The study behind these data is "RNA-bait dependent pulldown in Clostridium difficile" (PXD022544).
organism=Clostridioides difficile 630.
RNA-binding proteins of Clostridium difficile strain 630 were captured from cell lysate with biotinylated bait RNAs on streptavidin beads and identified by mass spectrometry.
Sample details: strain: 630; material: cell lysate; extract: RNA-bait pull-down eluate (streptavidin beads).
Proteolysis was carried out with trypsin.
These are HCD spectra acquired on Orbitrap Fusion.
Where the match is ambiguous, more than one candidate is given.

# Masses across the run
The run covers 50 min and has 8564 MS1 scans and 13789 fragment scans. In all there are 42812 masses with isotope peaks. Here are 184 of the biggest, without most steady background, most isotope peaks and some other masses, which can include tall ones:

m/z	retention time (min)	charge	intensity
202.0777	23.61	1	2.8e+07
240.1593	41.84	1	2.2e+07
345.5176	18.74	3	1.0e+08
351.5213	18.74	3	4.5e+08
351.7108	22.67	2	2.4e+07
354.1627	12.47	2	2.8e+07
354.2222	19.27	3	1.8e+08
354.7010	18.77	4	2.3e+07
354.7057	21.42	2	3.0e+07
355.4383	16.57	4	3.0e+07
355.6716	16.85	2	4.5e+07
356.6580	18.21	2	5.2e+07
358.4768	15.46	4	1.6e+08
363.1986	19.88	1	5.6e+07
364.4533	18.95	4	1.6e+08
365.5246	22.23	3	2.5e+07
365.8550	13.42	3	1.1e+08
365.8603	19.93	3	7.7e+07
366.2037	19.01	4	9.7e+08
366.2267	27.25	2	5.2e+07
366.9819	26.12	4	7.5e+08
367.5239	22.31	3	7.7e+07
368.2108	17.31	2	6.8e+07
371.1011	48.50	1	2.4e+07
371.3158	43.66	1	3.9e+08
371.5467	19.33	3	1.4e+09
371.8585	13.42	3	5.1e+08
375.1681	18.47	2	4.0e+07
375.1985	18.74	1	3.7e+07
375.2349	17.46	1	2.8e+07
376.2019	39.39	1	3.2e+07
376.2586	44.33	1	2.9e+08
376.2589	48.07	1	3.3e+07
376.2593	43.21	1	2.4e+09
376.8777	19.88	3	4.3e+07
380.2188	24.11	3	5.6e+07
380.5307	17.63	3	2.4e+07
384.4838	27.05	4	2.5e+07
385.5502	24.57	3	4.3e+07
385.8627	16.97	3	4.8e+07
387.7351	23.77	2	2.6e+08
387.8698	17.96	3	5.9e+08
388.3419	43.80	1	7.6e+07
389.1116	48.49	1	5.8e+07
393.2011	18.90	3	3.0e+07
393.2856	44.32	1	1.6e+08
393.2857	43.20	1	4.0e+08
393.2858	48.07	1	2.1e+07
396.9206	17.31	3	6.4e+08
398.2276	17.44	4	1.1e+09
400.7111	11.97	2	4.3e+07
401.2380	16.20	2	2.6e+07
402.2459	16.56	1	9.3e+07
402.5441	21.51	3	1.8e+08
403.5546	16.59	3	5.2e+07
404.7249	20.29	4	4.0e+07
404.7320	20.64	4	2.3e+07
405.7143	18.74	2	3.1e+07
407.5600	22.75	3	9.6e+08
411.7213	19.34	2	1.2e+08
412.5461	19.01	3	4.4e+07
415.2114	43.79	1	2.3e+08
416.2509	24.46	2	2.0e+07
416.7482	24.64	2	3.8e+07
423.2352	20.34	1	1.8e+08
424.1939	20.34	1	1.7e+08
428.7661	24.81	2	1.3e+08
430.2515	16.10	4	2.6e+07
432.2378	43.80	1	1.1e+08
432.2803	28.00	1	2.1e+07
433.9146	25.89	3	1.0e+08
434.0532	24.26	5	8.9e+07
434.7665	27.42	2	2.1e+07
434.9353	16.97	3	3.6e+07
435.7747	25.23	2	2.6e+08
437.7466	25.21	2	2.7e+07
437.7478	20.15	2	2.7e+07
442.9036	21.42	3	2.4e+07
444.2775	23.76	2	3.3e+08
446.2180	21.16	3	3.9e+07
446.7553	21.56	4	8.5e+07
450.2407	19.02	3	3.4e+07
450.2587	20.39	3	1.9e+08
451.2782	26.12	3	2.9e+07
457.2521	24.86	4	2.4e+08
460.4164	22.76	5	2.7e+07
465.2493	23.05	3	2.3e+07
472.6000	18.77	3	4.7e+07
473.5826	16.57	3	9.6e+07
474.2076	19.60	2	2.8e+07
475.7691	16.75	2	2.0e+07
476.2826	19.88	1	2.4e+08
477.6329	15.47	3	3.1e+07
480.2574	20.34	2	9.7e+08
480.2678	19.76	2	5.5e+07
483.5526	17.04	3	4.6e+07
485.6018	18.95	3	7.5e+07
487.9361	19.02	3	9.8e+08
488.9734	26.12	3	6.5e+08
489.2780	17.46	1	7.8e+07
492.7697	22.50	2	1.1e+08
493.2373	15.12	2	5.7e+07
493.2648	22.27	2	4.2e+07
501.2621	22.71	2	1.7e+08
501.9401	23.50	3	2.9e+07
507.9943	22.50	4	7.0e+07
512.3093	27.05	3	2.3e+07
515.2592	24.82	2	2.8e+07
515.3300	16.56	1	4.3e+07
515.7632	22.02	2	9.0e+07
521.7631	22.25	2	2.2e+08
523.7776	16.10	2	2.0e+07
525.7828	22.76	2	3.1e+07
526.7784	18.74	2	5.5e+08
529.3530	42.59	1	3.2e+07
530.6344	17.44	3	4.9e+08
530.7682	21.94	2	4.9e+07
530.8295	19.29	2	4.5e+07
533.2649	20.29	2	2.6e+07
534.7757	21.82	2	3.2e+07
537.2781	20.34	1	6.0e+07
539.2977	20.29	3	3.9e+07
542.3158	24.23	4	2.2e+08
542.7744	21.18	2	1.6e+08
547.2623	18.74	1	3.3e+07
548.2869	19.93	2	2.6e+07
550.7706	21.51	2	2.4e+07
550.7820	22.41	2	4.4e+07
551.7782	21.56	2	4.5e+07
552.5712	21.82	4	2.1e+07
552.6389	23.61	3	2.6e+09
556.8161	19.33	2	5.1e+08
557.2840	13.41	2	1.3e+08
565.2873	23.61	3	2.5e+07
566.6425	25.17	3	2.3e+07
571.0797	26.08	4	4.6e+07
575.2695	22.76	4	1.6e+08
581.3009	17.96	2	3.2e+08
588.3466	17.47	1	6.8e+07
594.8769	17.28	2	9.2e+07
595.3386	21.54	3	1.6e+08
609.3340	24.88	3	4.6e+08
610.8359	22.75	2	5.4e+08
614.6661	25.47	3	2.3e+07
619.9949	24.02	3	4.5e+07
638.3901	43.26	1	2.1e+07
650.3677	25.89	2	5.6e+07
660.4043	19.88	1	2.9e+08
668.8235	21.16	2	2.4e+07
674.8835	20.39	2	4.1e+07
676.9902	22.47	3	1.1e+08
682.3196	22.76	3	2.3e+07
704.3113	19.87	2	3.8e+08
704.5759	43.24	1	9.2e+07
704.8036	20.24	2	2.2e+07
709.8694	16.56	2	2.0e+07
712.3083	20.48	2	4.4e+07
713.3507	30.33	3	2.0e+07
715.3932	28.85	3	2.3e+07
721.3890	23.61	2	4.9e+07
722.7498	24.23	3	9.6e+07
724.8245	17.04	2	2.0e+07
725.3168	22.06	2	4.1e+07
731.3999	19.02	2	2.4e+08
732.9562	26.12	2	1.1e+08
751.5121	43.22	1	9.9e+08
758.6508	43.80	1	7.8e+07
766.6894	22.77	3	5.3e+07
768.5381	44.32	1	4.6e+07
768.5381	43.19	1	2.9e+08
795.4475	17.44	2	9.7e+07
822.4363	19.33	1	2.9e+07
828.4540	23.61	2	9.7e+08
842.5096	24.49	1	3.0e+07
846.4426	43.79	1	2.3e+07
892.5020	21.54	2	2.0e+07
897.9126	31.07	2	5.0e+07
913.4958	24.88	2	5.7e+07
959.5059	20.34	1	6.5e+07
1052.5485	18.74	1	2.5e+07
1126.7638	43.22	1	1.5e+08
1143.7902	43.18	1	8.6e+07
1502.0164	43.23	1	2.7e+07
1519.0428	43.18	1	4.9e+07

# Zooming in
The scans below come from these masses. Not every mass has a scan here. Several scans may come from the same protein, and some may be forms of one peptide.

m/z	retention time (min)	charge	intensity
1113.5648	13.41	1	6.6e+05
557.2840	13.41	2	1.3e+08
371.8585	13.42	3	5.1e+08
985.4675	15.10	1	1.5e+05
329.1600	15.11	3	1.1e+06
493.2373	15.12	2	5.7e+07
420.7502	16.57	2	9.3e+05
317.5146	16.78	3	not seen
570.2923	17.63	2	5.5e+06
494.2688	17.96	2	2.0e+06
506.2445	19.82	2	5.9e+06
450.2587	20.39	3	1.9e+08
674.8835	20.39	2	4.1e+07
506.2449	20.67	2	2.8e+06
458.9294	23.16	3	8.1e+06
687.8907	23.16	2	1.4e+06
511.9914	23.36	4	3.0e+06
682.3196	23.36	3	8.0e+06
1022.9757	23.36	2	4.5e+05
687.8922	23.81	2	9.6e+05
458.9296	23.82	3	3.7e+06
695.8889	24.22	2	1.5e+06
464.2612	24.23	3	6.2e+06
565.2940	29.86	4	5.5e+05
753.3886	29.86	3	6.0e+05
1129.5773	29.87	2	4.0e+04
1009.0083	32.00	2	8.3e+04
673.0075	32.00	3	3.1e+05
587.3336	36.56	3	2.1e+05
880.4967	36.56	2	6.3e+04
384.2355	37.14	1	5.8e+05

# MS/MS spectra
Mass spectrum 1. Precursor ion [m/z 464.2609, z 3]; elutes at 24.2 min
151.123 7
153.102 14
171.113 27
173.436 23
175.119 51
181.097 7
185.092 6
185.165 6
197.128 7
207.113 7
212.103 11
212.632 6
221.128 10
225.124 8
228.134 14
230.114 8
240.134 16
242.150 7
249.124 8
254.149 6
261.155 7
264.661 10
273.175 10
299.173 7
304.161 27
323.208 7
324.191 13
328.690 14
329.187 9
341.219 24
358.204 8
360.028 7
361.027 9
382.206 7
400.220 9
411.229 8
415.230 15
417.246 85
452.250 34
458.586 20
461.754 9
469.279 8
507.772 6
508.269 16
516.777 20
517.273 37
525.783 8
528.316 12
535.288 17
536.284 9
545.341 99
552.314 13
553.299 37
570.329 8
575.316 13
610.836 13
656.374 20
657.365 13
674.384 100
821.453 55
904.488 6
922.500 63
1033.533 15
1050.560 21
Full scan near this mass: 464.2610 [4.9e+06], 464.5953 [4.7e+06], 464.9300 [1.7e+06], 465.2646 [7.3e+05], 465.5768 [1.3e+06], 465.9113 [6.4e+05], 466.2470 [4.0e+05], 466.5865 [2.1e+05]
Top hit: [Acetyl]-KAVQTFEKLER (prob. 0.90)
Interpreted peaks: 175.119: y1, 304.161: y2, 417.246: y3, 545.341: y4, 273.175: y4^2+, 674.384: y5, 821.453: y6, 411.229: y6^2+, 922.500: y7, 461.754: y7^2+, 1050.560: y8, 525.783: y8^2+, 575.316: y9^2+, 610.836: y10^2+, 171.113: b1, 242.150: b2, 341.219: b3, 469.279: b4, 570.329: b5, 400.220: y3-NH3, 528.316: y4-NH3, 264.661: y4-NH3^2+, 656.374: y5-H2O, 328.690: y5-H2O^2+, 904.488: y7-H2O, 1033.533: y8-NH3, 516.777: y8-H2O^2+, 517.273: y8-NH3^2+, 225.124: b2-NH3, 323.208: b3-H2O, 324.191: b3-NH3, 452.250: b4-NH3, 552.314: b5-H2O, 553.299: b5-NH3, 458.586: prec-NH3^3+, 212.103: int(QT-H2O), 221.128: int(TF-CO), 228.134: int(VQ), 230.114: int(QT), 249.124: int(TF), 299.173: int(AVQ)

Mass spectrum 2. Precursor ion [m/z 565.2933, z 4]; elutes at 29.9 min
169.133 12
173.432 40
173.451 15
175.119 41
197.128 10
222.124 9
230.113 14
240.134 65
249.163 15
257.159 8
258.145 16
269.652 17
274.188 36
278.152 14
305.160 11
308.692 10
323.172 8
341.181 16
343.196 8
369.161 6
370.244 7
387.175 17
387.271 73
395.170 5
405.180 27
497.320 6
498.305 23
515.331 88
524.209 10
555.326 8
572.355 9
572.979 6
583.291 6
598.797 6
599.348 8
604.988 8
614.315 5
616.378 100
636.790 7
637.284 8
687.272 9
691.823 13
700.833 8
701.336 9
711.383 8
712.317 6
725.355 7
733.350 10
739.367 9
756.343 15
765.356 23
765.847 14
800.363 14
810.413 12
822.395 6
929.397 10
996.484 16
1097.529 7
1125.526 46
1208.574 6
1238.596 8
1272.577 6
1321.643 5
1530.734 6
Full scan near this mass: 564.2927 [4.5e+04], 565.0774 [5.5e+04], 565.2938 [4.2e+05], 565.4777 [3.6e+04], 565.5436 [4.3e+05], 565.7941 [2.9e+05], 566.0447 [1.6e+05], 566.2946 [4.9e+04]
Top hit: EKM[Oxidation]PVELYHAGEEITQLVR (prob. 0.99)
Interpreted peaks: 175.119: y1, 274.188: y2, 387.271: y3, 515.331: y4, 616.378: y5, 308.692: y5^2+, 258.145: b2, 405.180: b3, 700.833: b12^2+, 765.356: b13^2+, 257.159: y2-NH3, 370.244: y3-NH3, 497.320: y4-H2O, 498.305: y4-NH3, 599.348: y5-NH3, 240.134: b2-H2O, 341.181: b3-CH4SO, 583.291: b5-H2O, 598.797: b10-H2O^2+, 691.823: b12-H2O^2+, 756.343: b13-H2O^2+, 169.133: int(PV-CO), 197.128: int(PV), 230.113: int(TQ), 343.196: int(ITQ), 395.170: int(HAGE), 701.336: b12^2+ iso1

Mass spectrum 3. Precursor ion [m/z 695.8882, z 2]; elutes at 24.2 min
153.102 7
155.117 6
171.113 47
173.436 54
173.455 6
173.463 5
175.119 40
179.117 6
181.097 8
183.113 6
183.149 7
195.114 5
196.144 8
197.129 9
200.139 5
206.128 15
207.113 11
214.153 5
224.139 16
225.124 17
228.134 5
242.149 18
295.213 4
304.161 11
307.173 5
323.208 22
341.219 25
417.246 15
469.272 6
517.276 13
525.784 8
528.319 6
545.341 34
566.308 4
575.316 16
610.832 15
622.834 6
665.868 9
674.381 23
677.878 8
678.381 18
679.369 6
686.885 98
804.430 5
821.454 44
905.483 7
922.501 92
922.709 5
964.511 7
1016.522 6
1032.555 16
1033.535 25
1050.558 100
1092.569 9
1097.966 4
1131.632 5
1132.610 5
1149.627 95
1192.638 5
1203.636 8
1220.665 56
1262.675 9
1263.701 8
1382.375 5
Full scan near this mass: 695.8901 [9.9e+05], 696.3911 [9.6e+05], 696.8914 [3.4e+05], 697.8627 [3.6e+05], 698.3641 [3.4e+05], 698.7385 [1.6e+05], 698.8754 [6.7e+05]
The same neutral mass as scan 1, at another charge and at about the same time. Recurring here: scan 1's y4, y5, y6, y7, y8, y8^2+, y9^2+ and y10^2+.
Top hit: [Acetyl]-KAVQTFEKLER (prob. 0.90)
Interpreted peaks: 175.119: y1, 304.161: y2, 417.246: y3, 545.341: y4, 674.381: y5, 821.454: y6, 922.501: y7, 1050.558: y8, 525.784: y8^2+, 1149.627: y9, 575.316: y9^2+, 1220.665: y10, 610.832: y10^2+, 171.113: b1, 242.149: b2, 341.219: b3, 528.319: y4-NH3, 804.430: y6-NH3, 1032.555: y8-H2O, 1033.535: y8-NH3, 1132.610: y9-NH3, 566.308: y9-H2O^2+, 1203.636: y10-NH3, 224.139: b2-H2O, 225.124: b2-NH3, 323.208: b3-H2O, 214.153: a2, 686.885: prec-H2O^2+, 200.139: int(VQ-CO), 228.134: int(VQ)

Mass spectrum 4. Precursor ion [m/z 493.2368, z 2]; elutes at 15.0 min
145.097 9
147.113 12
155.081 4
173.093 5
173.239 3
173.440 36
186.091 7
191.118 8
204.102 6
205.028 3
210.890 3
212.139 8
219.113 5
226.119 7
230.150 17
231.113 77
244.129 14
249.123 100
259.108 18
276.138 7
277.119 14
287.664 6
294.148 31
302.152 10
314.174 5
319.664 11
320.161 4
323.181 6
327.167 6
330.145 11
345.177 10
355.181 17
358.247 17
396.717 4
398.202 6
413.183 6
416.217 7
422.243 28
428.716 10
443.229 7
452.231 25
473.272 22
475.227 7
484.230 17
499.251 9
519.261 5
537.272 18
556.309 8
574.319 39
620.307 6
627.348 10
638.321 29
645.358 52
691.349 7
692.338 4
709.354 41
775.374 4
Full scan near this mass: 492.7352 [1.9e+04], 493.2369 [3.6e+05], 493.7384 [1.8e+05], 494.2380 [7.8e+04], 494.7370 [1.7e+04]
Top hit: EFATDKM[Oxidation]K (prob. 0.99)
Interpreted peaks: 147.113: y1, 294.148: y2, 422.243: y3, 537.272: y4, 638.321: y5, 319.664: y5^2+, 709.354: y6, 355.181: y6^2+, 428.716: y7^2+, 277.119: b2, 230.150: y2-CH4SO, 276.138: y2-H2O, 358.247: y3-CH4SO, 473.272: y4-CH4SO, 519.261: y4-H2O, 574.319: y5-CH4SO, 620.307: y5-H2O, 287.664: y5-CH4SO^2+, 645.358: y6-CH4SO, 691.349: y6-H2O, 323.181: y6-CH4SO^2+, 396.717: y7-CH4SO^2+, 259.108: b2-H2O, 330.145: b3-H2O, 249.123: a2, 320.161: a3, 484.230: prec-H2O^2+, 145.097: int(AT-CO), 155.081: int(AT-H2O), 173.093: int(AT), 191.118: int(FA-CO), 219.113: int(FA), 244.129: int(DK), 327.167: int(TDK-H2O), 345.177: int(TDK), 416.217: int(ATDK)

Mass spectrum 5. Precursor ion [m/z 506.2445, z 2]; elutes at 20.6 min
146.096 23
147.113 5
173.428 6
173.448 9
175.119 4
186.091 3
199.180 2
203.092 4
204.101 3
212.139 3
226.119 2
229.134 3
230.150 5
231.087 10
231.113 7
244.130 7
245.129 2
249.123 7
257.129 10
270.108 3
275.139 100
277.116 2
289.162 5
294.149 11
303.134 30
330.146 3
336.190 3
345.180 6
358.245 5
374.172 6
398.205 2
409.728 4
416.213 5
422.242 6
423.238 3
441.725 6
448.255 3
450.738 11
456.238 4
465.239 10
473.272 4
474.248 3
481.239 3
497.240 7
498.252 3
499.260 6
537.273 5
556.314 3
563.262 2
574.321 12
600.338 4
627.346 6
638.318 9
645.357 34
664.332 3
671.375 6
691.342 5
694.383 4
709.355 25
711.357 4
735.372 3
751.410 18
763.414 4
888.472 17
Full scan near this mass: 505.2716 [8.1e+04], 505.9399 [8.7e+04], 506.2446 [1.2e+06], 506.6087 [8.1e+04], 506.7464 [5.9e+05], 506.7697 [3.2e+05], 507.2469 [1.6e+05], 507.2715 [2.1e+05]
Against scan 4, the neutral mass is about 26.02 Da heavier. Shared peaks include scan 4's y1, y2, y3, y4, y5 and y6. Moved by the same mass: scan 4's b2 to 303.134.
Top hit: [Delta:H(2)C(2)]-EFATDKM[Oxidation]K (prob. 0.70)
Interpreted peaks: 147.113: y1, 294.149: y2, 422.242: y3, 537.273: y4, 638.318: y5, 709.355: y6, 303.134: b2, 374.172: b3, 230.150: y2-CH4SO, 358.245: y3-CH4SO, 473.272: y4-CH4SO, 574.321: y5-CH4SO, 645.357: y6-CH4SO, 691.342: y6-H2O, 275.139: a2, 474.248: prec-CH4SO^2+, 497.240: prec-H2O^2+, 416.213: int(ATDK)

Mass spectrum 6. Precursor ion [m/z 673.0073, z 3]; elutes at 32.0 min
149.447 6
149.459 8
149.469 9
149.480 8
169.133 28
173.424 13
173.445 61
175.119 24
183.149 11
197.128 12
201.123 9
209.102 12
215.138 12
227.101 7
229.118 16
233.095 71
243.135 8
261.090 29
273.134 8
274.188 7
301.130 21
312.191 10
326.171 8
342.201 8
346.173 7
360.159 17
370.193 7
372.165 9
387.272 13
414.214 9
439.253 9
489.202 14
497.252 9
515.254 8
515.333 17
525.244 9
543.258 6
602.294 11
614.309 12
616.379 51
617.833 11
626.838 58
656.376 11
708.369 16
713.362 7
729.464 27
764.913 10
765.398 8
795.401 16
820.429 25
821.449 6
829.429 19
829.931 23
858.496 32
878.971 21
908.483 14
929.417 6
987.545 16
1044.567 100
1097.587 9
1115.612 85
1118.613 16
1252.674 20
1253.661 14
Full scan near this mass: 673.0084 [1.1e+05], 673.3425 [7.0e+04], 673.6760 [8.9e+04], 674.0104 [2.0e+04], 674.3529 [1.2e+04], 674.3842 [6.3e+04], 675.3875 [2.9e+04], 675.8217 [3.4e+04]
Relative to scan 2, the neutral mass is about 241.14 Da lighter. The peaks in common include that scan's y1, y2, y3, y4 and y5.
Top hit: M[Oxidation]P[Oxidation]VELYHAGEEITQLVR (prob. 0.90)
Interpreted peaks: 175.119: y1, 274.188: y2, 387.272: y3, 515.333: y4, 616.379: y5, 729.464: y6, 858.496: y7, 987.545: y8, 1044.567: y9, 1115.612: y10, 1252.674: y11, 626.838: y11^2+, 708.369: y12^2+, 764.913: y13^2+, 829.429: y14^2+, 878.971: y15^2+, 261.090: b2, 360.159: b3, 489.202: b4, 602.294: b5, 1097.587: y10-H2O, 617.833: y11-H2O^2+, 820.429: y14-H2O^2+, 233.095: a2, 197.128: int(IT-H2O), 201.123: int(VE-CO), 209.102: int(HA), 215.138: int(IT), 229.118: int(VE), 243.135: int(EL), 273.134: int(YH-CO), 301.130: int(YH), 342.201: int(VEL), 372.165: int(YHA), 414.214: int(LYH), 543.258: int(ELYH), 829.931: y14^2+ iso1

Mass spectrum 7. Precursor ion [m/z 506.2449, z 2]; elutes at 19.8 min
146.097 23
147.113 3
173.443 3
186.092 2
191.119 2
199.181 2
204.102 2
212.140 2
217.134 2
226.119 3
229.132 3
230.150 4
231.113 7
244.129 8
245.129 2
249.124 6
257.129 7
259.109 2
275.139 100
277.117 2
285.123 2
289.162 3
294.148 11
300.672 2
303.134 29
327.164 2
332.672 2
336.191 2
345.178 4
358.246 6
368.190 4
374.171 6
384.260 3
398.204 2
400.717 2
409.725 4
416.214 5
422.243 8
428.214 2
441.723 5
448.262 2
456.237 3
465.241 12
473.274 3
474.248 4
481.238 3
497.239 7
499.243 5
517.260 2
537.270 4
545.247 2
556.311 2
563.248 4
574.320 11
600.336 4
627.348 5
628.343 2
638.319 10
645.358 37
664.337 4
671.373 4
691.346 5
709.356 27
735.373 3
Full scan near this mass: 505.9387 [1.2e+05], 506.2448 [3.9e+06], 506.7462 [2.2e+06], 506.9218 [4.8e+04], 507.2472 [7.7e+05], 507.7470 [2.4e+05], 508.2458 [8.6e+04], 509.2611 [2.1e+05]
Top hit: unidentified

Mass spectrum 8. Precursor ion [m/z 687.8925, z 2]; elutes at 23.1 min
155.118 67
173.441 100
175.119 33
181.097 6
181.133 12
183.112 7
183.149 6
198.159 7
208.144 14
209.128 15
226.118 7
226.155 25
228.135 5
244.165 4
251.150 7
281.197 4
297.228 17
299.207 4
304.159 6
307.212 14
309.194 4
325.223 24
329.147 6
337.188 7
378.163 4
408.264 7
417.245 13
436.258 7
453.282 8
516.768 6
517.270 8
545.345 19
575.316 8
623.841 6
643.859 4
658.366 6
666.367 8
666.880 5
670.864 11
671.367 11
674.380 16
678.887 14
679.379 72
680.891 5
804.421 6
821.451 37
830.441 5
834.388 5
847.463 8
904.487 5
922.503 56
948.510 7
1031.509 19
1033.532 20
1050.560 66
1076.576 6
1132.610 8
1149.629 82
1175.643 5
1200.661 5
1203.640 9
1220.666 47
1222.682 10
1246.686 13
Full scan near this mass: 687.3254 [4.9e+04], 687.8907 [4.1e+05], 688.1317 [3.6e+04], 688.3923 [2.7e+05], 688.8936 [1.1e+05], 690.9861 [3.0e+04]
Against scan 1, this peptide measures about 15.99 Da lighter. Recurring here: that scan's y2, y3, y4, y5, y6, y7, y8 and y9^2+. Moved by the same mass: that scan's b1 to 155.118, b2 to 226.155, b3 to 325.223, b4 to 453.282.
Top hit: [Delta:H(2)C(2)]-KAVQTFEKLER (prob. 0.90)
Interpreted peaks: 175.119: y1, 304.159: y2, 417.245: y3, 545.345: y4, 674.380: y5, 821.451: y6, 922.503: y7, 1050.560: y8, 1149.629: y9, 575.316: y9^2+, 1220.666: y10, 155.118: b1, 226.155: b2, 325.223: b3, 453.282: b4, 830.441: b7, 1200.661: b10, 804.421: y6-NH3, 904.487: y7-H2O, 1033.532: y8-NH3, 517.270: y8-NH3^2+, 1132.610: y9-NH3, 1203.640: y10-NH3, 208.144: b2-H2O, 209.128: b2-NH3, 307.212: b3-H2O, 436.258: b4-NH3, 198.159: a2, 297.228: a3, 678.887: prec-H2O^2+, 679.379: prec-NH3^2+, 228.135: int(VQ), 378.163: int(TFE)

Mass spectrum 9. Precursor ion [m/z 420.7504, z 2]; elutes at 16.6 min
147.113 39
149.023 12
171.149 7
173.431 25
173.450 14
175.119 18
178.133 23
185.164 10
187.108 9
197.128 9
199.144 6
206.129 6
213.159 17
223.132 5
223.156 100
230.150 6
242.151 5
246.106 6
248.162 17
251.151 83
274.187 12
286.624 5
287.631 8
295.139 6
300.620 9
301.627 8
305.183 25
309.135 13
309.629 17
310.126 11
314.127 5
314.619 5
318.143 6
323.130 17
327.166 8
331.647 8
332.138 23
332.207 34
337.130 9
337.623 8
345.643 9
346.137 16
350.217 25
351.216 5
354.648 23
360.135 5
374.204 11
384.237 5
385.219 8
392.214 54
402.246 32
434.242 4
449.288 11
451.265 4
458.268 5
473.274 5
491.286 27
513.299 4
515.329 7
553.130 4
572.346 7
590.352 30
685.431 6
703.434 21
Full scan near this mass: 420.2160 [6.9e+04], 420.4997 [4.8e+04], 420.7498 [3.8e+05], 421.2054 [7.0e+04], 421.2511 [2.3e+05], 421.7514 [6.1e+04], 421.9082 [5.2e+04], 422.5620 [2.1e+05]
Top hit: HLVVSGTK (prob. 0.99)
Interpreted peaks: 147.113: y1, 248.162: y2, 305.183: y3, 392.214: y4, 491.286: y5, 590.352: y6, 703.434: y7, 251.151: b2, 350.217: b3, 449.288: b4, 230.150: y2-H2O, 374.204: y4-H2O, 473.274: y5-H2O, 572.346: y6-H2O, 685.431: y7-H2O, 332.207: b3-H2O, 223.156: a2, 171.149: int(VV-CO), 185.164: int(LV-CO), 187.108: int(VS), 199.144: int(VV), 213.159: int(LV), 246.106: int(SGT)

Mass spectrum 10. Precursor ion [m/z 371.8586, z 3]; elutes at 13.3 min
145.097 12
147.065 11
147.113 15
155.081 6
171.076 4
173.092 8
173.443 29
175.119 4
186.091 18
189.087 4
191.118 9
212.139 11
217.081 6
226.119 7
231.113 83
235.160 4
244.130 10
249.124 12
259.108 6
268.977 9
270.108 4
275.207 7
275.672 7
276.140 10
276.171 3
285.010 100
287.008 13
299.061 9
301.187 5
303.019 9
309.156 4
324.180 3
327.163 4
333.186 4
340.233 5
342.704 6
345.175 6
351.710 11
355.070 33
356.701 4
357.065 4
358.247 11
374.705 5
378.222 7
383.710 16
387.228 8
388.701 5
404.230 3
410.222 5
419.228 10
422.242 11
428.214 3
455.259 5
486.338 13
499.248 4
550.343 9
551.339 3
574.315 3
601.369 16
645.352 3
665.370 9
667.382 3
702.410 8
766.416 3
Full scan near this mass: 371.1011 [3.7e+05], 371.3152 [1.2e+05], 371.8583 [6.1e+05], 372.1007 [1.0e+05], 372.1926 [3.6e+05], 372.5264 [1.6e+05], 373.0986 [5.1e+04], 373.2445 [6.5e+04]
Relative to scan 4, this peptide measures about 128.09 Da heavier. Shared peaks include scan 4's y1. Shifted by that mass, divided by the ion's charge: scan 4's y2 to 422.242 (y3 here), y3 to 550.343 (y4 here), y4 to 665.370 (y5 here), y5 to 766.416 (y6 here), y5^2+ to 383.710 (y6^2+ here).
Top hit: EFATDKM[Oxidation]KK (prob. 0.99)
Interpreted peaks: 147.113: y1, 275.207: y2, 422.242: y3, 550.343: y4, 275.672: y4^2+, 665.370: y5, 333.186: y5^2+, 766.416: y6, 383.710: y6^2+, 419.228: y7^2+, 358.247: y3-CH4SO, 404.230: y3-H2O, 486.338: y4-CH4SO, 601.369: y5-CH4SO, 301.187: y5-CH4SO^2+, 324.180: y5-H2O^2+, 702.410: y6-CH4SO, 351.710: y6-CH4SO^2+, 374.705: y6-H2O^2+, 387.228: y7-CH4SO^2+, 410.222: y7-H2O^2+, 259.108: b2-H2O, 249.124: a2

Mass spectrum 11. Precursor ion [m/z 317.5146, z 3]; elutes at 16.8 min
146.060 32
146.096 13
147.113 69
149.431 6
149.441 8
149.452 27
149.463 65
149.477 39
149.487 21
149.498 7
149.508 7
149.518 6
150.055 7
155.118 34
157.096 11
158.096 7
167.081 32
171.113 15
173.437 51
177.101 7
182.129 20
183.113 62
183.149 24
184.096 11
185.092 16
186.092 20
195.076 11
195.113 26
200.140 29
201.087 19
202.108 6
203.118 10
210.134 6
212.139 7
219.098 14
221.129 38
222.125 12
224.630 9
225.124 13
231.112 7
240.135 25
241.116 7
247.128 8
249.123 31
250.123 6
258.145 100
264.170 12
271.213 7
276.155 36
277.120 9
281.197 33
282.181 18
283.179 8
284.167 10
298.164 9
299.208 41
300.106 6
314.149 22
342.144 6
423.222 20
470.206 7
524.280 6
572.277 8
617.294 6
Top hit: KAVQTFEK (prob. 0.98)
Interpreted peaks: 147.113: y1, 276.155: y2, 423.222: y3, 200.140: b2, 299.208: b3, 258.145: y2-H2O, 182.129: b2-H2O, 183.113: b2-NH3, 281.197: b3-H2O, 282.181: b3-NH3, 271.213: a3

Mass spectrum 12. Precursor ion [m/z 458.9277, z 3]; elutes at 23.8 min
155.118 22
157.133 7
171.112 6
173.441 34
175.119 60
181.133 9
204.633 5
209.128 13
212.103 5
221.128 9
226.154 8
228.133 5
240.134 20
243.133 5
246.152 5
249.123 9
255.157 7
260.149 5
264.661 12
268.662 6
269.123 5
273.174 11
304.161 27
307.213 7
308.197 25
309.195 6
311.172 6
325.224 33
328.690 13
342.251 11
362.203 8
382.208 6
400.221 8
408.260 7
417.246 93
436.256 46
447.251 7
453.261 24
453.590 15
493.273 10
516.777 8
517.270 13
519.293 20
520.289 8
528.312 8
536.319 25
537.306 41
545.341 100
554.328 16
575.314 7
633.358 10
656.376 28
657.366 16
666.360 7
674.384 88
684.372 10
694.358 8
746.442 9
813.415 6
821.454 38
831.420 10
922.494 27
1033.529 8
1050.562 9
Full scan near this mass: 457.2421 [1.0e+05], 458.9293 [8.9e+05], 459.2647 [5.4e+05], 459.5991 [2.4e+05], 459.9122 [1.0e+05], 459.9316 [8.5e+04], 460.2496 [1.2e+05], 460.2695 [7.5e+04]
The same neutral mass as scan 8, at another charge. The peaks in common include that scan's y2, y3, y4, y5, y6, y7, y8 and y9^2+.
Top hit: [Delta:H(2)C(2)]-KAVQTFEKLER (prob. 0.90)
Interpreted peaks: 175.119: y1, 304.161: y2, 417.246: y3, 209.128: y3^2+, 545.341: y4, 273.174: y4^2+, 674.384: y5, 821.454: y6, 922.494: y7, 1050.562: y8, 575.314: y9^2+, 155.118: b1, 226.154: b2, 325.224: b3, 554.328: b5, 536.319: b9^2+, 400.221: y3-NH3, 528.312: y4-NH3, 264.661: y4-NH3^2+, 656.376: y5-H2O, 657.366: y5-NH3, 328.690: y5-H2O^2+, 1033.529: y8-NH3, 516.777: y8-H2O^2+, 517.270: y8-NH3^2+, 307.213: b3-H2O, 308.197: b3-NH3, 436.256: b4-NH3, 537.306: b5-NH3, 268.662: b5-H2O^2+, 684.372: b6-NH3, 813.415: b7-NH3, 453.261: prec-NH3^3+, 171.112: int(AV), 221.128: int(TF-CO), 228.133: int(VQ), 243.133: int(LE), 249.123: int(TF)

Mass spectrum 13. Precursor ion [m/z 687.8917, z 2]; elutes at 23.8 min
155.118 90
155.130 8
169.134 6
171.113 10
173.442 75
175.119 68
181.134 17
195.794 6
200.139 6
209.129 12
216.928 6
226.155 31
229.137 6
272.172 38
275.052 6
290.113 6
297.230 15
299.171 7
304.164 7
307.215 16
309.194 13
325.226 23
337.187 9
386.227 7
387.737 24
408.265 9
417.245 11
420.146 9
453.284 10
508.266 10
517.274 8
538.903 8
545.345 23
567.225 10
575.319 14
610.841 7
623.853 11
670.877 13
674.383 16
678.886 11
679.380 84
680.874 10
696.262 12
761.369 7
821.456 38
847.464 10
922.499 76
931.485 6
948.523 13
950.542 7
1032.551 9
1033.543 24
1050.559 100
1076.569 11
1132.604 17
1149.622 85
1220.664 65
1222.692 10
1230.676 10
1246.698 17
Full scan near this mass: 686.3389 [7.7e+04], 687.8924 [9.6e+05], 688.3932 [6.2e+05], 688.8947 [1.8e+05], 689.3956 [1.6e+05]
Same precursor as scan 8. The peaks in common include that scan's y4, y5, y6, y7, y8, y9, y9^2+ and y10.
Top hit: [Delta:H(2)C(2)]-KAVQTFEKLER (prob. 0.90)
Interpreted peaks: 175.119: y1, 304.164: y2, 417.245: y3, 545.345: y4, 674.383: y5, 821.456: y6, 922.499: y7, 1050.559: y8, 1149.622: y9, 575.319: y9^2+, 1220.664: y10, 610.841: y10^2+, 155.118: b1, 226.155: b2, 325.226: b3, 453.284: b4, 1032.551: y8-H2O, 1033.543: y8-NH3, 517.274: y8-NH3^2+, 1132.604: y9-NH3, 209.129: b2-NH3, 307.215: b3-H2O, 297.230: a3, 678.886: prec-H2O^2+, 679.380: prec-NH3^2+, 171.113: int(AV), 299.171: int(AVQ)

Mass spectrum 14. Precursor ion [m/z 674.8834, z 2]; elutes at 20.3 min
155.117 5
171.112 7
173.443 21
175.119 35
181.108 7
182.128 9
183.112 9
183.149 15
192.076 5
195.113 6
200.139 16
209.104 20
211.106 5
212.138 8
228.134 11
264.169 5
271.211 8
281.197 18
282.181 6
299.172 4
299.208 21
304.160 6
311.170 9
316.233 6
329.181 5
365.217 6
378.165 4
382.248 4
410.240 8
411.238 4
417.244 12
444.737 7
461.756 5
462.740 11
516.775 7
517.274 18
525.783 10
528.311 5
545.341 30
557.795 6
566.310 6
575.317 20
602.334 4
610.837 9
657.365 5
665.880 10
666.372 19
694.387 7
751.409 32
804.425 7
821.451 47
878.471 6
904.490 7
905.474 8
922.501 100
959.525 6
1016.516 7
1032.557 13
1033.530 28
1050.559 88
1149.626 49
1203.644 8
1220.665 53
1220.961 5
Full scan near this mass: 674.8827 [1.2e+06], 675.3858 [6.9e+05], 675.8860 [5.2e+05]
Relative to scan 12, this peptide measures about 26.01 Da lighter. Shared peaks include scan 12's y1, y2, y3, y4, y6, y7, y8 and y9^2+. Shifted by that mass: scan 12's b2 to 200.139, b3 to 299.208, b5 to 528.311.
Top hit: KAVQTFEKLER (prob. 0.99)
Interpreted peaks: 175.119: y1, 304.160: y2, 417.244: y3, 545.341: y4, 821.451: y6, 922.501: y7, 461.756: y7^2+, 1050.559: y8, 525.783: y8^2+, 1149.626: y9, 575.317: y9^2+, 1220.665: y10, 610.837: y10^2+, 200.139: b2, 299.208: b3, 528.311: b5, 804.425: b7, 329.181: y5-NH3^2+, 904.490: y7-H2O, 905.474: y7-NH3, 1032.557: y8-H2O, 1033.530: y8-NH3, 516.775: y8-H2O^2+, 517.274: y8-NH3^2+, 566.310: y9-H2O^2+, 1203.644: y10-NH3, 182.128: b2-H2O, 183.112: b2-NH3, 281.197: b3-H2O, 282.181: b3-NH3, 410.240: b4-NH3, 271.211: a3, 665.880: prec-H2O^2+, 666.372: prec-NH3^2+, 171.112: int(AV), 228.134: int(VQ), 299.172: int(AVQ), 378.165: int(TFE)

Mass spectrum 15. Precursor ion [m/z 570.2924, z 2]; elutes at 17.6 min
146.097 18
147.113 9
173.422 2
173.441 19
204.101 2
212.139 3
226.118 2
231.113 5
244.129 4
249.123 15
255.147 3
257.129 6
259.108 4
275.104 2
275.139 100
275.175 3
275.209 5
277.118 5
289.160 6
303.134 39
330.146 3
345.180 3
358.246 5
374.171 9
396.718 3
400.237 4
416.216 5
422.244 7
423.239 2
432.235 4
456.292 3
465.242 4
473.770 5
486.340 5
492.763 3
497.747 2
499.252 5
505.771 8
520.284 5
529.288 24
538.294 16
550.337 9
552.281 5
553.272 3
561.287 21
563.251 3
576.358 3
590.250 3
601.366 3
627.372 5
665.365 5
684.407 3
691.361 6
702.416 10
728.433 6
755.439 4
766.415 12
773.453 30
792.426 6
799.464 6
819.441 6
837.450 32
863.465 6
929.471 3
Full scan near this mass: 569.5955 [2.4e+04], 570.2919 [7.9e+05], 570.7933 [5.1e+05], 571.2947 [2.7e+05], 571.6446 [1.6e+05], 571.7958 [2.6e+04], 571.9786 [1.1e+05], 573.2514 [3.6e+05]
Compared with scan 10, this peptide measures about 26.02 Da heavier. Shared peaks include that scan's y1, y2, y3, y4, y5 and y6.
Top hit: [Delta:H(2)C(2)]-EFATDKM[Oxidation]KK (prob. 0.60)
Interpreted peaks: 147.113: y1, 275.209: y2, 422.244: y3, 550.337: y4, 665.365: y5, 766.415: y6, 837.450: y7, 492.763: y8^2+, 303.134: b2, 374.171: b3, 590.250: b5, 358.246: y3-CH4SO, 486.340: y4-CH4SO, 601.366: y5-CH4SO, 702.416: y6-CH4SO, 773.453: y7-CH4SO, 819.441: y7-H2O, 929.471: b8-CH4SO, 275.139: a2, 538.294: prec-CH4SO^2+, 561.287: prec-H2O^2+, 244.129: int(DK), 345.180: int(TDK), 416.216: int(ATDK)

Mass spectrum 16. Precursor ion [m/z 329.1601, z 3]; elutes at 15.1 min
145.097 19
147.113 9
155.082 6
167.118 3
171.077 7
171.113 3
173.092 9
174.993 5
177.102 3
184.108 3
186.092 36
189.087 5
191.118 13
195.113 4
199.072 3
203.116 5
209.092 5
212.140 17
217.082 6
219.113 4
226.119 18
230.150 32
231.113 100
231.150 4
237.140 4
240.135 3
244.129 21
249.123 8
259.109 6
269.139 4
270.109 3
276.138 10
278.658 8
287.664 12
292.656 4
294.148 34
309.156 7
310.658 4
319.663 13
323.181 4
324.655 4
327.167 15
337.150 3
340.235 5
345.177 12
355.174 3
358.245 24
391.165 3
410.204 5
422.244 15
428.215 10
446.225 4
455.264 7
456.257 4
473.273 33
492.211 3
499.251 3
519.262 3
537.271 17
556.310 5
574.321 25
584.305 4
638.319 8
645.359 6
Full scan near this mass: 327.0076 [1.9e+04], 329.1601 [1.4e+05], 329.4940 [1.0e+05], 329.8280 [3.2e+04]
Same neutral mass as scan 4, in a different charge state and at about the same time. Shared peaks include scan 4's y1, y2, y3, y4, y5 and y5^2+.
Top hit: EFATDKM[Oxidation]K (prob. 0.99)
Interpreted peaks: 147.113: y1, 294.148: y2, 422.244: y3, 537.271: y4, 269.139: y4^2+, 638.319: y5, 319.663: y5^2+, 230.150: y2-CH4SO, 276.138: y2-H2O, 358.245: y3-CH4SO, 473.273: y4-CH4SO, 519.262: y4-H2O, 237.140: y4-CH4SO^2+, 574.321: y5-CH4SO, 287.664: y5-CH4SO^2+, 310.658: y5-H2O^2+, 645.359: y6-CH4SO, 259.109: b2-H2O, 249.123: a2

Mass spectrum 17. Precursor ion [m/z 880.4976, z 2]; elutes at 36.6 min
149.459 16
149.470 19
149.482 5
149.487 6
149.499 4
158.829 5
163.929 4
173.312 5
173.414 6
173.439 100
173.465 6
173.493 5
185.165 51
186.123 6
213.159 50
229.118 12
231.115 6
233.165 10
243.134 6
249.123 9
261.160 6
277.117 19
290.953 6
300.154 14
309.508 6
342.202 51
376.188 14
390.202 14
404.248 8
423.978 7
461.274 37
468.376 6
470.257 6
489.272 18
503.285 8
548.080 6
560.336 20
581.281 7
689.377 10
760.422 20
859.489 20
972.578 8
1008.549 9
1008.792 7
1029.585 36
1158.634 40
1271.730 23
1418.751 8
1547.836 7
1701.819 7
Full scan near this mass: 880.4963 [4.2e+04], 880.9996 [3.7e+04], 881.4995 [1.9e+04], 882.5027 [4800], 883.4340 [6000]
Top hit: IVEFIEGIVAEVGKEK (prob. 0.99)
Interpreted peaks: 404.248: y3, 461.274: y4, 560.336: y5, 689.377: y6, 760.422: y7, 859.489: y8, 972.578: y9, 1029.585: y10, 1158.634: y11, 1271.730: y12, 1547.836: y14, 213.159: b2, 342.202: b3, 489.272: b4, 185.165: a2, 186.123: int(GK), 229.118: int(VE), 233.165: int(FI-CO), 243.134: int(IE), 249.123: int(EF-CO), 261.160: int(FI), 277.117: int(EF), 300.154: int(IEG), 376.188: int(VEF), 390.202: int(EFI)

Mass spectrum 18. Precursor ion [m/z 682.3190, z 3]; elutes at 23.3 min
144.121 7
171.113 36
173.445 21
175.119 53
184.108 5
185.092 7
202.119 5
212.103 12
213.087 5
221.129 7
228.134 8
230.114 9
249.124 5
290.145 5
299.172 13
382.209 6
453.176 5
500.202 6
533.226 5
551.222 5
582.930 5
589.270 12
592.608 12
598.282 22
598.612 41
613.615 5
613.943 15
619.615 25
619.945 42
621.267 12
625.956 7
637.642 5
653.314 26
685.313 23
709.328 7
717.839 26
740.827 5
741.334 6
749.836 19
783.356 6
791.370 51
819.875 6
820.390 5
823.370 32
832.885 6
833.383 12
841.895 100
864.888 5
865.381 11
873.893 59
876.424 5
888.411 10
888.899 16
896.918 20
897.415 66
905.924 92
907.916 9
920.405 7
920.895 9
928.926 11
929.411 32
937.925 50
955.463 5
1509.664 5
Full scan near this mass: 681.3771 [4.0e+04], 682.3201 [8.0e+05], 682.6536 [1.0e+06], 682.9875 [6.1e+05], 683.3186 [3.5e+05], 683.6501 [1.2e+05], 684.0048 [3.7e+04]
Top hit: AVQTFEKLERM[Oxidation]ENM[Dioxidation]DR (prob. 0.90)
Interpreted peaks: 175.119: y1, 290.145: y2, 453.176: y3, 500.202: y7^2+, 621.267: y9^2+, 685.313: y10^2+, 749.836: y11^2+, 823.370: y12^2+, 873.893: y13^2+, 582.930: y13^3+, 937.925: y14^2+, 171.113: b2, 299.172: b3, 589.270: y9-CH4SO^2+, 653.314: y10-CH4SO^2+, 717.839: y11-CH4SO^2+, 740.827: y11-H2O^2+, 791.370: y12-CH4SO^2+, 841.895: y13-CH4SO^2+, 864.888: y13-H2O^2+, 865.381: y13-NH3^2+, 905.924: y14-CH4SO^2+, 928.926: y14-H2O^2+, 929.411: y14-NH3^2+, 382.209: b4-H2O, 741.334: y11-H2O^2+ iso1

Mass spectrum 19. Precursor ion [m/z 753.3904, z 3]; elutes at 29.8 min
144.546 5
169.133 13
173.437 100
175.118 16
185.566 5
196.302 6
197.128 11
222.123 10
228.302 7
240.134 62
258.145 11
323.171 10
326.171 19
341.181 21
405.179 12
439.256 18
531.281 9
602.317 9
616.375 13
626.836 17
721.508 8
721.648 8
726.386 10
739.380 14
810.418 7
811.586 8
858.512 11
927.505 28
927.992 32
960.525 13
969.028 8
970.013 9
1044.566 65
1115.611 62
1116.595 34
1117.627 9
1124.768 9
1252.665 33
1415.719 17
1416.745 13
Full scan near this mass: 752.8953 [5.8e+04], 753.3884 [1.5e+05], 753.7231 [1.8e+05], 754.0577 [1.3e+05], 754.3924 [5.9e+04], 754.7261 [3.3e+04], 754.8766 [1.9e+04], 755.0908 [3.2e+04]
The same neutral mass as scan 2, in a different charge state and at about the same time. The peaks in common include that scan's b2, b3, y1 and y5.
Top hit: EKM[Oxidation]PVELYHAGEEITQLVR (prob. 0.99)
Interpreted peaks: 175.118: y1, 616.375: y5, 858.512: y7, 1044.566: y9, 1115.611: y10, 1252.665: y11, 626.836: y11^2+, 1415.719: y12, 927.505: y16^2+, 258.145: b2, 405.179: b3, 240.134: b2-H2O, 341.181: b3-CH4SO, 169.133: int(PV-CO), 197.128: int(PV), 326.171: int(PVE), 439.256: int(PVEL), 602.317: int(PVELY), 739.380: int(PVELYH)

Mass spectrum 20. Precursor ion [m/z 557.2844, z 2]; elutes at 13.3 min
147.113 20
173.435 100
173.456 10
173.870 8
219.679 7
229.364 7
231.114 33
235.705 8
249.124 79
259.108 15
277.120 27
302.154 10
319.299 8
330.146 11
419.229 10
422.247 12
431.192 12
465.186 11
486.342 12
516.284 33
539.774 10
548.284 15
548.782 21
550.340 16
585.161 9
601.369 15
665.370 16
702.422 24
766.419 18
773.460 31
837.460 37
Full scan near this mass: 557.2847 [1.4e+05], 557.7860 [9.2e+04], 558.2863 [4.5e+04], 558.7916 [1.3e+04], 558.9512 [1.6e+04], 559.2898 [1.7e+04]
Same neutral mass as scan 10, at another charge and at about the same time. Recurring here: that scan's y1, y3, y4, y5, y6 and y7^2+.
Top hit: EFATDKM[Oxidation]KK (prob. 0.99)
Interpreted peaks: 147.113: y1, 422.247: y3, 550.340: y4, 665.370: y5, 766.419: y6, 837.460: y7, 419.229: y7^2+, 277.120: b2, 486.342: y4-CH4SO, 601.369: y5-CH4SO, 702.422: y6-CH4SO, 773.460: y7-CH4SO, 259.108: b2-H2O, 330.146: b3-H2O, 431.192: b4-H2O, 249.124: a2, 548.284: prec-H2O^2+, 548.782: prec-NH3^2+

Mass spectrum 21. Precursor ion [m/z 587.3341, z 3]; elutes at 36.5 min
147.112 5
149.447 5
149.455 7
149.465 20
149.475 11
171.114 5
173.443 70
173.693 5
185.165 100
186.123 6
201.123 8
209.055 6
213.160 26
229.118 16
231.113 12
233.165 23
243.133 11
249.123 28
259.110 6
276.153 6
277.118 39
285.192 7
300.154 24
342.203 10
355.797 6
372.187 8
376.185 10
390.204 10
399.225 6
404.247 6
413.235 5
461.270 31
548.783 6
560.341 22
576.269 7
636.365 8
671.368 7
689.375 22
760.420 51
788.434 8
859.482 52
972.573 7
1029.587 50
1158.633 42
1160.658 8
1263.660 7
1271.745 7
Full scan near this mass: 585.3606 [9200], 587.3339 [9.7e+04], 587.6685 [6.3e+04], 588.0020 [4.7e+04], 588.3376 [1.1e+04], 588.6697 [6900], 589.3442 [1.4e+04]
Same neutral mass as scan 17, in a different charge state and at about the same time. Recurring here: that scan's y5, y6, y7, y8, y9, y10, y11 and y12.
Top hit: IVEFIEGIVAEVGKEK (prob. 0.99)
Interpreted peaks: 147.112: y1, 276.153: y2, 404.247: y3, 461.270: y4, 560.341: y5, 689.375: y6, 760.420: y7, 859.482: y8, 972.573: y9, 1029.587: y10, 1158.633: y11, 1271.745: y12, 636.365: y12^2+, 213.160: b2, 342.203: b3, 788.434: b7, 671.368: y6-H2O, 185.165: a2, 171.114: int(GI), 186.123: int(GK), 201.123: int(VE-CO), 229.118: int(VE), 243.133: int(IE), 249.123: int(EF-CO), 259.110: int(EF-H2O), 277.118: int(EF), 285.192: int(VGK), 300.154: int(IEG), 376.185: int(VEF), 390.204: int(EFI), 399.225: int(EGIV)

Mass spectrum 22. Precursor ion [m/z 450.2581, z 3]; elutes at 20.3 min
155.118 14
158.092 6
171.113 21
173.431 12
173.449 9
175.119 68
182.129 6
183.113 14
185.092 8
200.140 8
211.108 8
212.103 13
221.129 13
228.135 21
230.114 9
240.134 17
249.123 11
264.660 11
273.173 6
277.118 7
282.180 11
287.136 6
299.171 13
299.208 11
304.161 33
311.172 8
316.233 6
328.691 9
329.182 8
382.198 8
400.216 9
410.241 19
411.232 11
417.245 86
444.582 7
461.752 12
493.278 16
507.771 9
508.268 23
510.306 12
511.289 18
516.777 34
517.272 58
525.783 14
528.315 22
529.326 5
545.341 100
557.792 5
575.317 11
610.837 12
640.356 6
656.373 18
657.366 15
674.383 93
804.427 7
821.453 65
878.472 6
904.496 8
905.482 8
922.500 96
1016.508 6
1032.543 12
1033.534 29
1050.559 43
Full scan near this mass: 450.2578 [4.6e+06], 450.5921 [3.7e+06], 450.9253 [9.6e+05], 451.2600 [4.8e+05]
The same neutral mass as scan 14, in a different charge state and at about the same time. The peaks in common include scan 14's y4, y6, y7, y7^2+, y8, y8^2+, y9^2+ and y10^2+.
Top hit: KAVQTFEKLER (prob. 0.99)
Interpreted peaks: 175.119: y1, 304.161: y2, 417.245: y3, 545.341: y4, 273.173: y4^2+, 674.383: y5, 821.453: y6, 411.232: y6^2+, 922.500: y7, 461.752: y7^2+, 1050.559: y8, 525.783: y8^2+, 575.317: y9^2+, 610.837: y10^2+, 200.140: b2, 299.208: b3, 528.315: b5, 264.660: b5^2+, 804.427: b7, 158.092: y1-NH3, 287.136: y2-NH3, 400.216: y3-NH3, 656.373: y5-H2O, 328.691: y5-H2O^2+, 329.182: y5-NH3^2+, 904.496: y7-H2O, 905.482: y7-NH3, 1032.543: y8-H2O, 1033.534: y8-NH3, 516.777: y8-H2O^2+, 517.272: y8-NH3^2+, 182.129: b2-H2O, 183.113: b2-NH3, 282.180: b3-NH3, 410.241: b4-NH3, 510.306: b5-H2O, 511.289: b5-NH3, 657.366: b6-H2O, 444.582: prec-NH3^3+, 171.113: int(AV), 212.103: int(QT-H2O), 221.129: int(TF-CO), 228.135: int(VQ), 230.114: int(QT), 249.123: int(TF), 277.118: int(FE), 299.171: int(AVQ)

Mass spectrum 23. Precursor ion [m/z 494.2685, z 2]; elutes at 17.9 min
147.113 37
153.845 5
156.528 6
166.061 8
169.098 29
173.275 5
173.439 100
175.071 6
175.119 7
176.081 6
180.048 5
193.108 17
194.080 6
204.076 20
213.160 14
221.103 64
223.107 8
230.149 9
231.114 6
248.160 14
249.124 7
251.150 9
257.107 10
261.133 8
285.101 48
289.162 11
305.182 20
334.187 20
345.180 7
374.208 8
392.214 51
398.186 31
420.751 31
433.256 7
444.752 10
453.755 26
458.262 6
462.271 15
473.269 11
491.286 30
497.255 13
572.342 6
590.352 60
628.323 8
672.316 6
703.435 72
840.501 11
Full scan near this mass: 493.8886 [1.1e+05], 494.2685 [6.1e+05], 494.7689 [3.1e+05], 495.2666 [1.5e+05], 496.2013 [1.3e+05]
Relative to scan 9, the neutral mass is about 147.04 Da heavier. Recurring here: that scan's y1, y2, y3, y4, y5, y6 and y7. Moved by the same mass: that scan's b2 to 398.186 (b3 here), b3 to 497.255 (b4 here).
Top hit: M[Oxidation]HLVVSGTK (prob. 0.99)
Interpreted peaks: 147.113: y1, 248.160: y2, 305.182: y3, 392.214: y4, 491.286: y5, 590.352: y6, 703.435: y7, 840.501: y8, 420.751: y8^2+, 285.101: b2, 398.186: b3, 497.255: b4, 230.149: y2-H2O, 374.208: y4-H2O, 473.269: y5-H2O, 572.342: y6-H2O, 221.103: b2-CH4SO, 334.187: b3-CH4SO, 433.256: b4-CH4SO, 257.107: a2, 462.271: prec-CH4SO^2+, 213.160: int(LV), 251.150: int(HL), 345.180: int(VSGT)

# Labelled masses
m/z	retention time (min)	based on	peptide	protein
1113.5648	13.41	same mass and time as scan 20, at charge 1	EFATDKM[Oxidation]KK	pnp
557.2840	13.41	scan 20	EFATDKM[Oxidation]KK	pnp
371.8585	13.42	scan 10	EFATDKM[Oxidation]KK	pnp
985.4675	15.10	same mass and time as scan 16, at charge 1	EFATDKM[Oxidation]K	pnp
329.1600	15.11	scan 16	EFATDKM[Oxidation]K	pnp
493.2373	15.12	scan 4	EFATDKM[Oxidation]K	pnp
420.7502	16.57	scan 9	HLVVSGTK	pnp
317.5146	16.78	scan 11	KAVQTFEK	pnp
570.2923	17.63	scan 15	[Delta:H(2)C(2)]-EFATDKM[Oxidation]KK (uncertain)	pnp, if the peptide is right
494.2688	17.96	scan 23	M[Oxidation]HLVVSGTK	pnp
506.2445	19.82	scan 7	no label	-
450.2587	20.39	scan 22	KAVQTFEKLER	pnp
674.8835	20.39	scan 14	KAVQTFEKLER	pnp
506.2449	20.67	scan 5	[Delta:H(2)C(2)]-EFATDKM[Oxidation]K (uncertain)	pnp, if the peptide is right
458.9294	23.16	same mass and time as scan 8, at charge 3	[Delta:H(2)C(2)]-KAVQTFEKLER	pnp
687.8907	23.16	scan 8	[Delta:H(2)C(2)]-KAVQTFEKLER	pnp
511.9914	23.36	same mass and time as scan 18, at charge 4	AVQTFEKLERM[Oxidation]ENM[Dioxidation]DR	pnp
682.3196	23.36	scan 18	AVQTFEKLERM[Oxidation]ENM[Dioxidation]DR	pnp
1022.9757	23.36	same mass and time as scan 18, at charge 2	AVQTFEKLERM[Oxidation]ENM[Dioxidation]DR	pnp
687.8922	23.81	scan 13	[Delta:H(2)C(2)]-KAVQTFEKLER	pnp
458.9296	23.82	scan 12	[Delta:H(2)C(2)]-KAVQTFEKLER	pnp
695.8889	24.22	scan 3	[Acetyl]-KAVQTFEKLER	pnp
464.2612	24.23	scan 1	[Acetyl]-KAVQTFEKLER	pnp
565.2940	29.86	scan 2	EKM[Oxidation]PVELYHAGEEITQLVR	pnp
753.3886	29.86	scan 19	EKM[Oxidation]PVELYHAGEEITQLVR	pnp
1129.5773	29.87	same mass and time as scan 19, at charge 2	EKM[Oxidation]PVELYHAGEEITQLVR	pnp
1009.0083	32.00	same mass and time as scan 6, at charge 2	M[Oxidation]P[Oxidation]VELYHAGEEITQLVR	pnp
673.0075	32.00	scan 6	M[Oxidation]P[Oxidation]VELYHAGEEITQLVR	pnp
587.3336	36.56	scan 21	IVEFIEGIVAEVGKEK	pnp
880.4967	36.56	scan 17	IVEFIEGIVAEVGKEK	pnp
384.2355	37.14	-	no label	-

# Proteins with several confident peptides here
- Scans 1, 2, 3, 4, 6, 8, 9, 10, 11, 12, 13, 14, 16, 17, 18, 19, 20, 21, 22 and 23: 10 peptides of Polyribonucleotide nucleotidyltransferase (pnp, Q18BI4). These scans cover residues 175-183 and 215-272 of its 703 residues. Scans 5 and 15 may belong here too.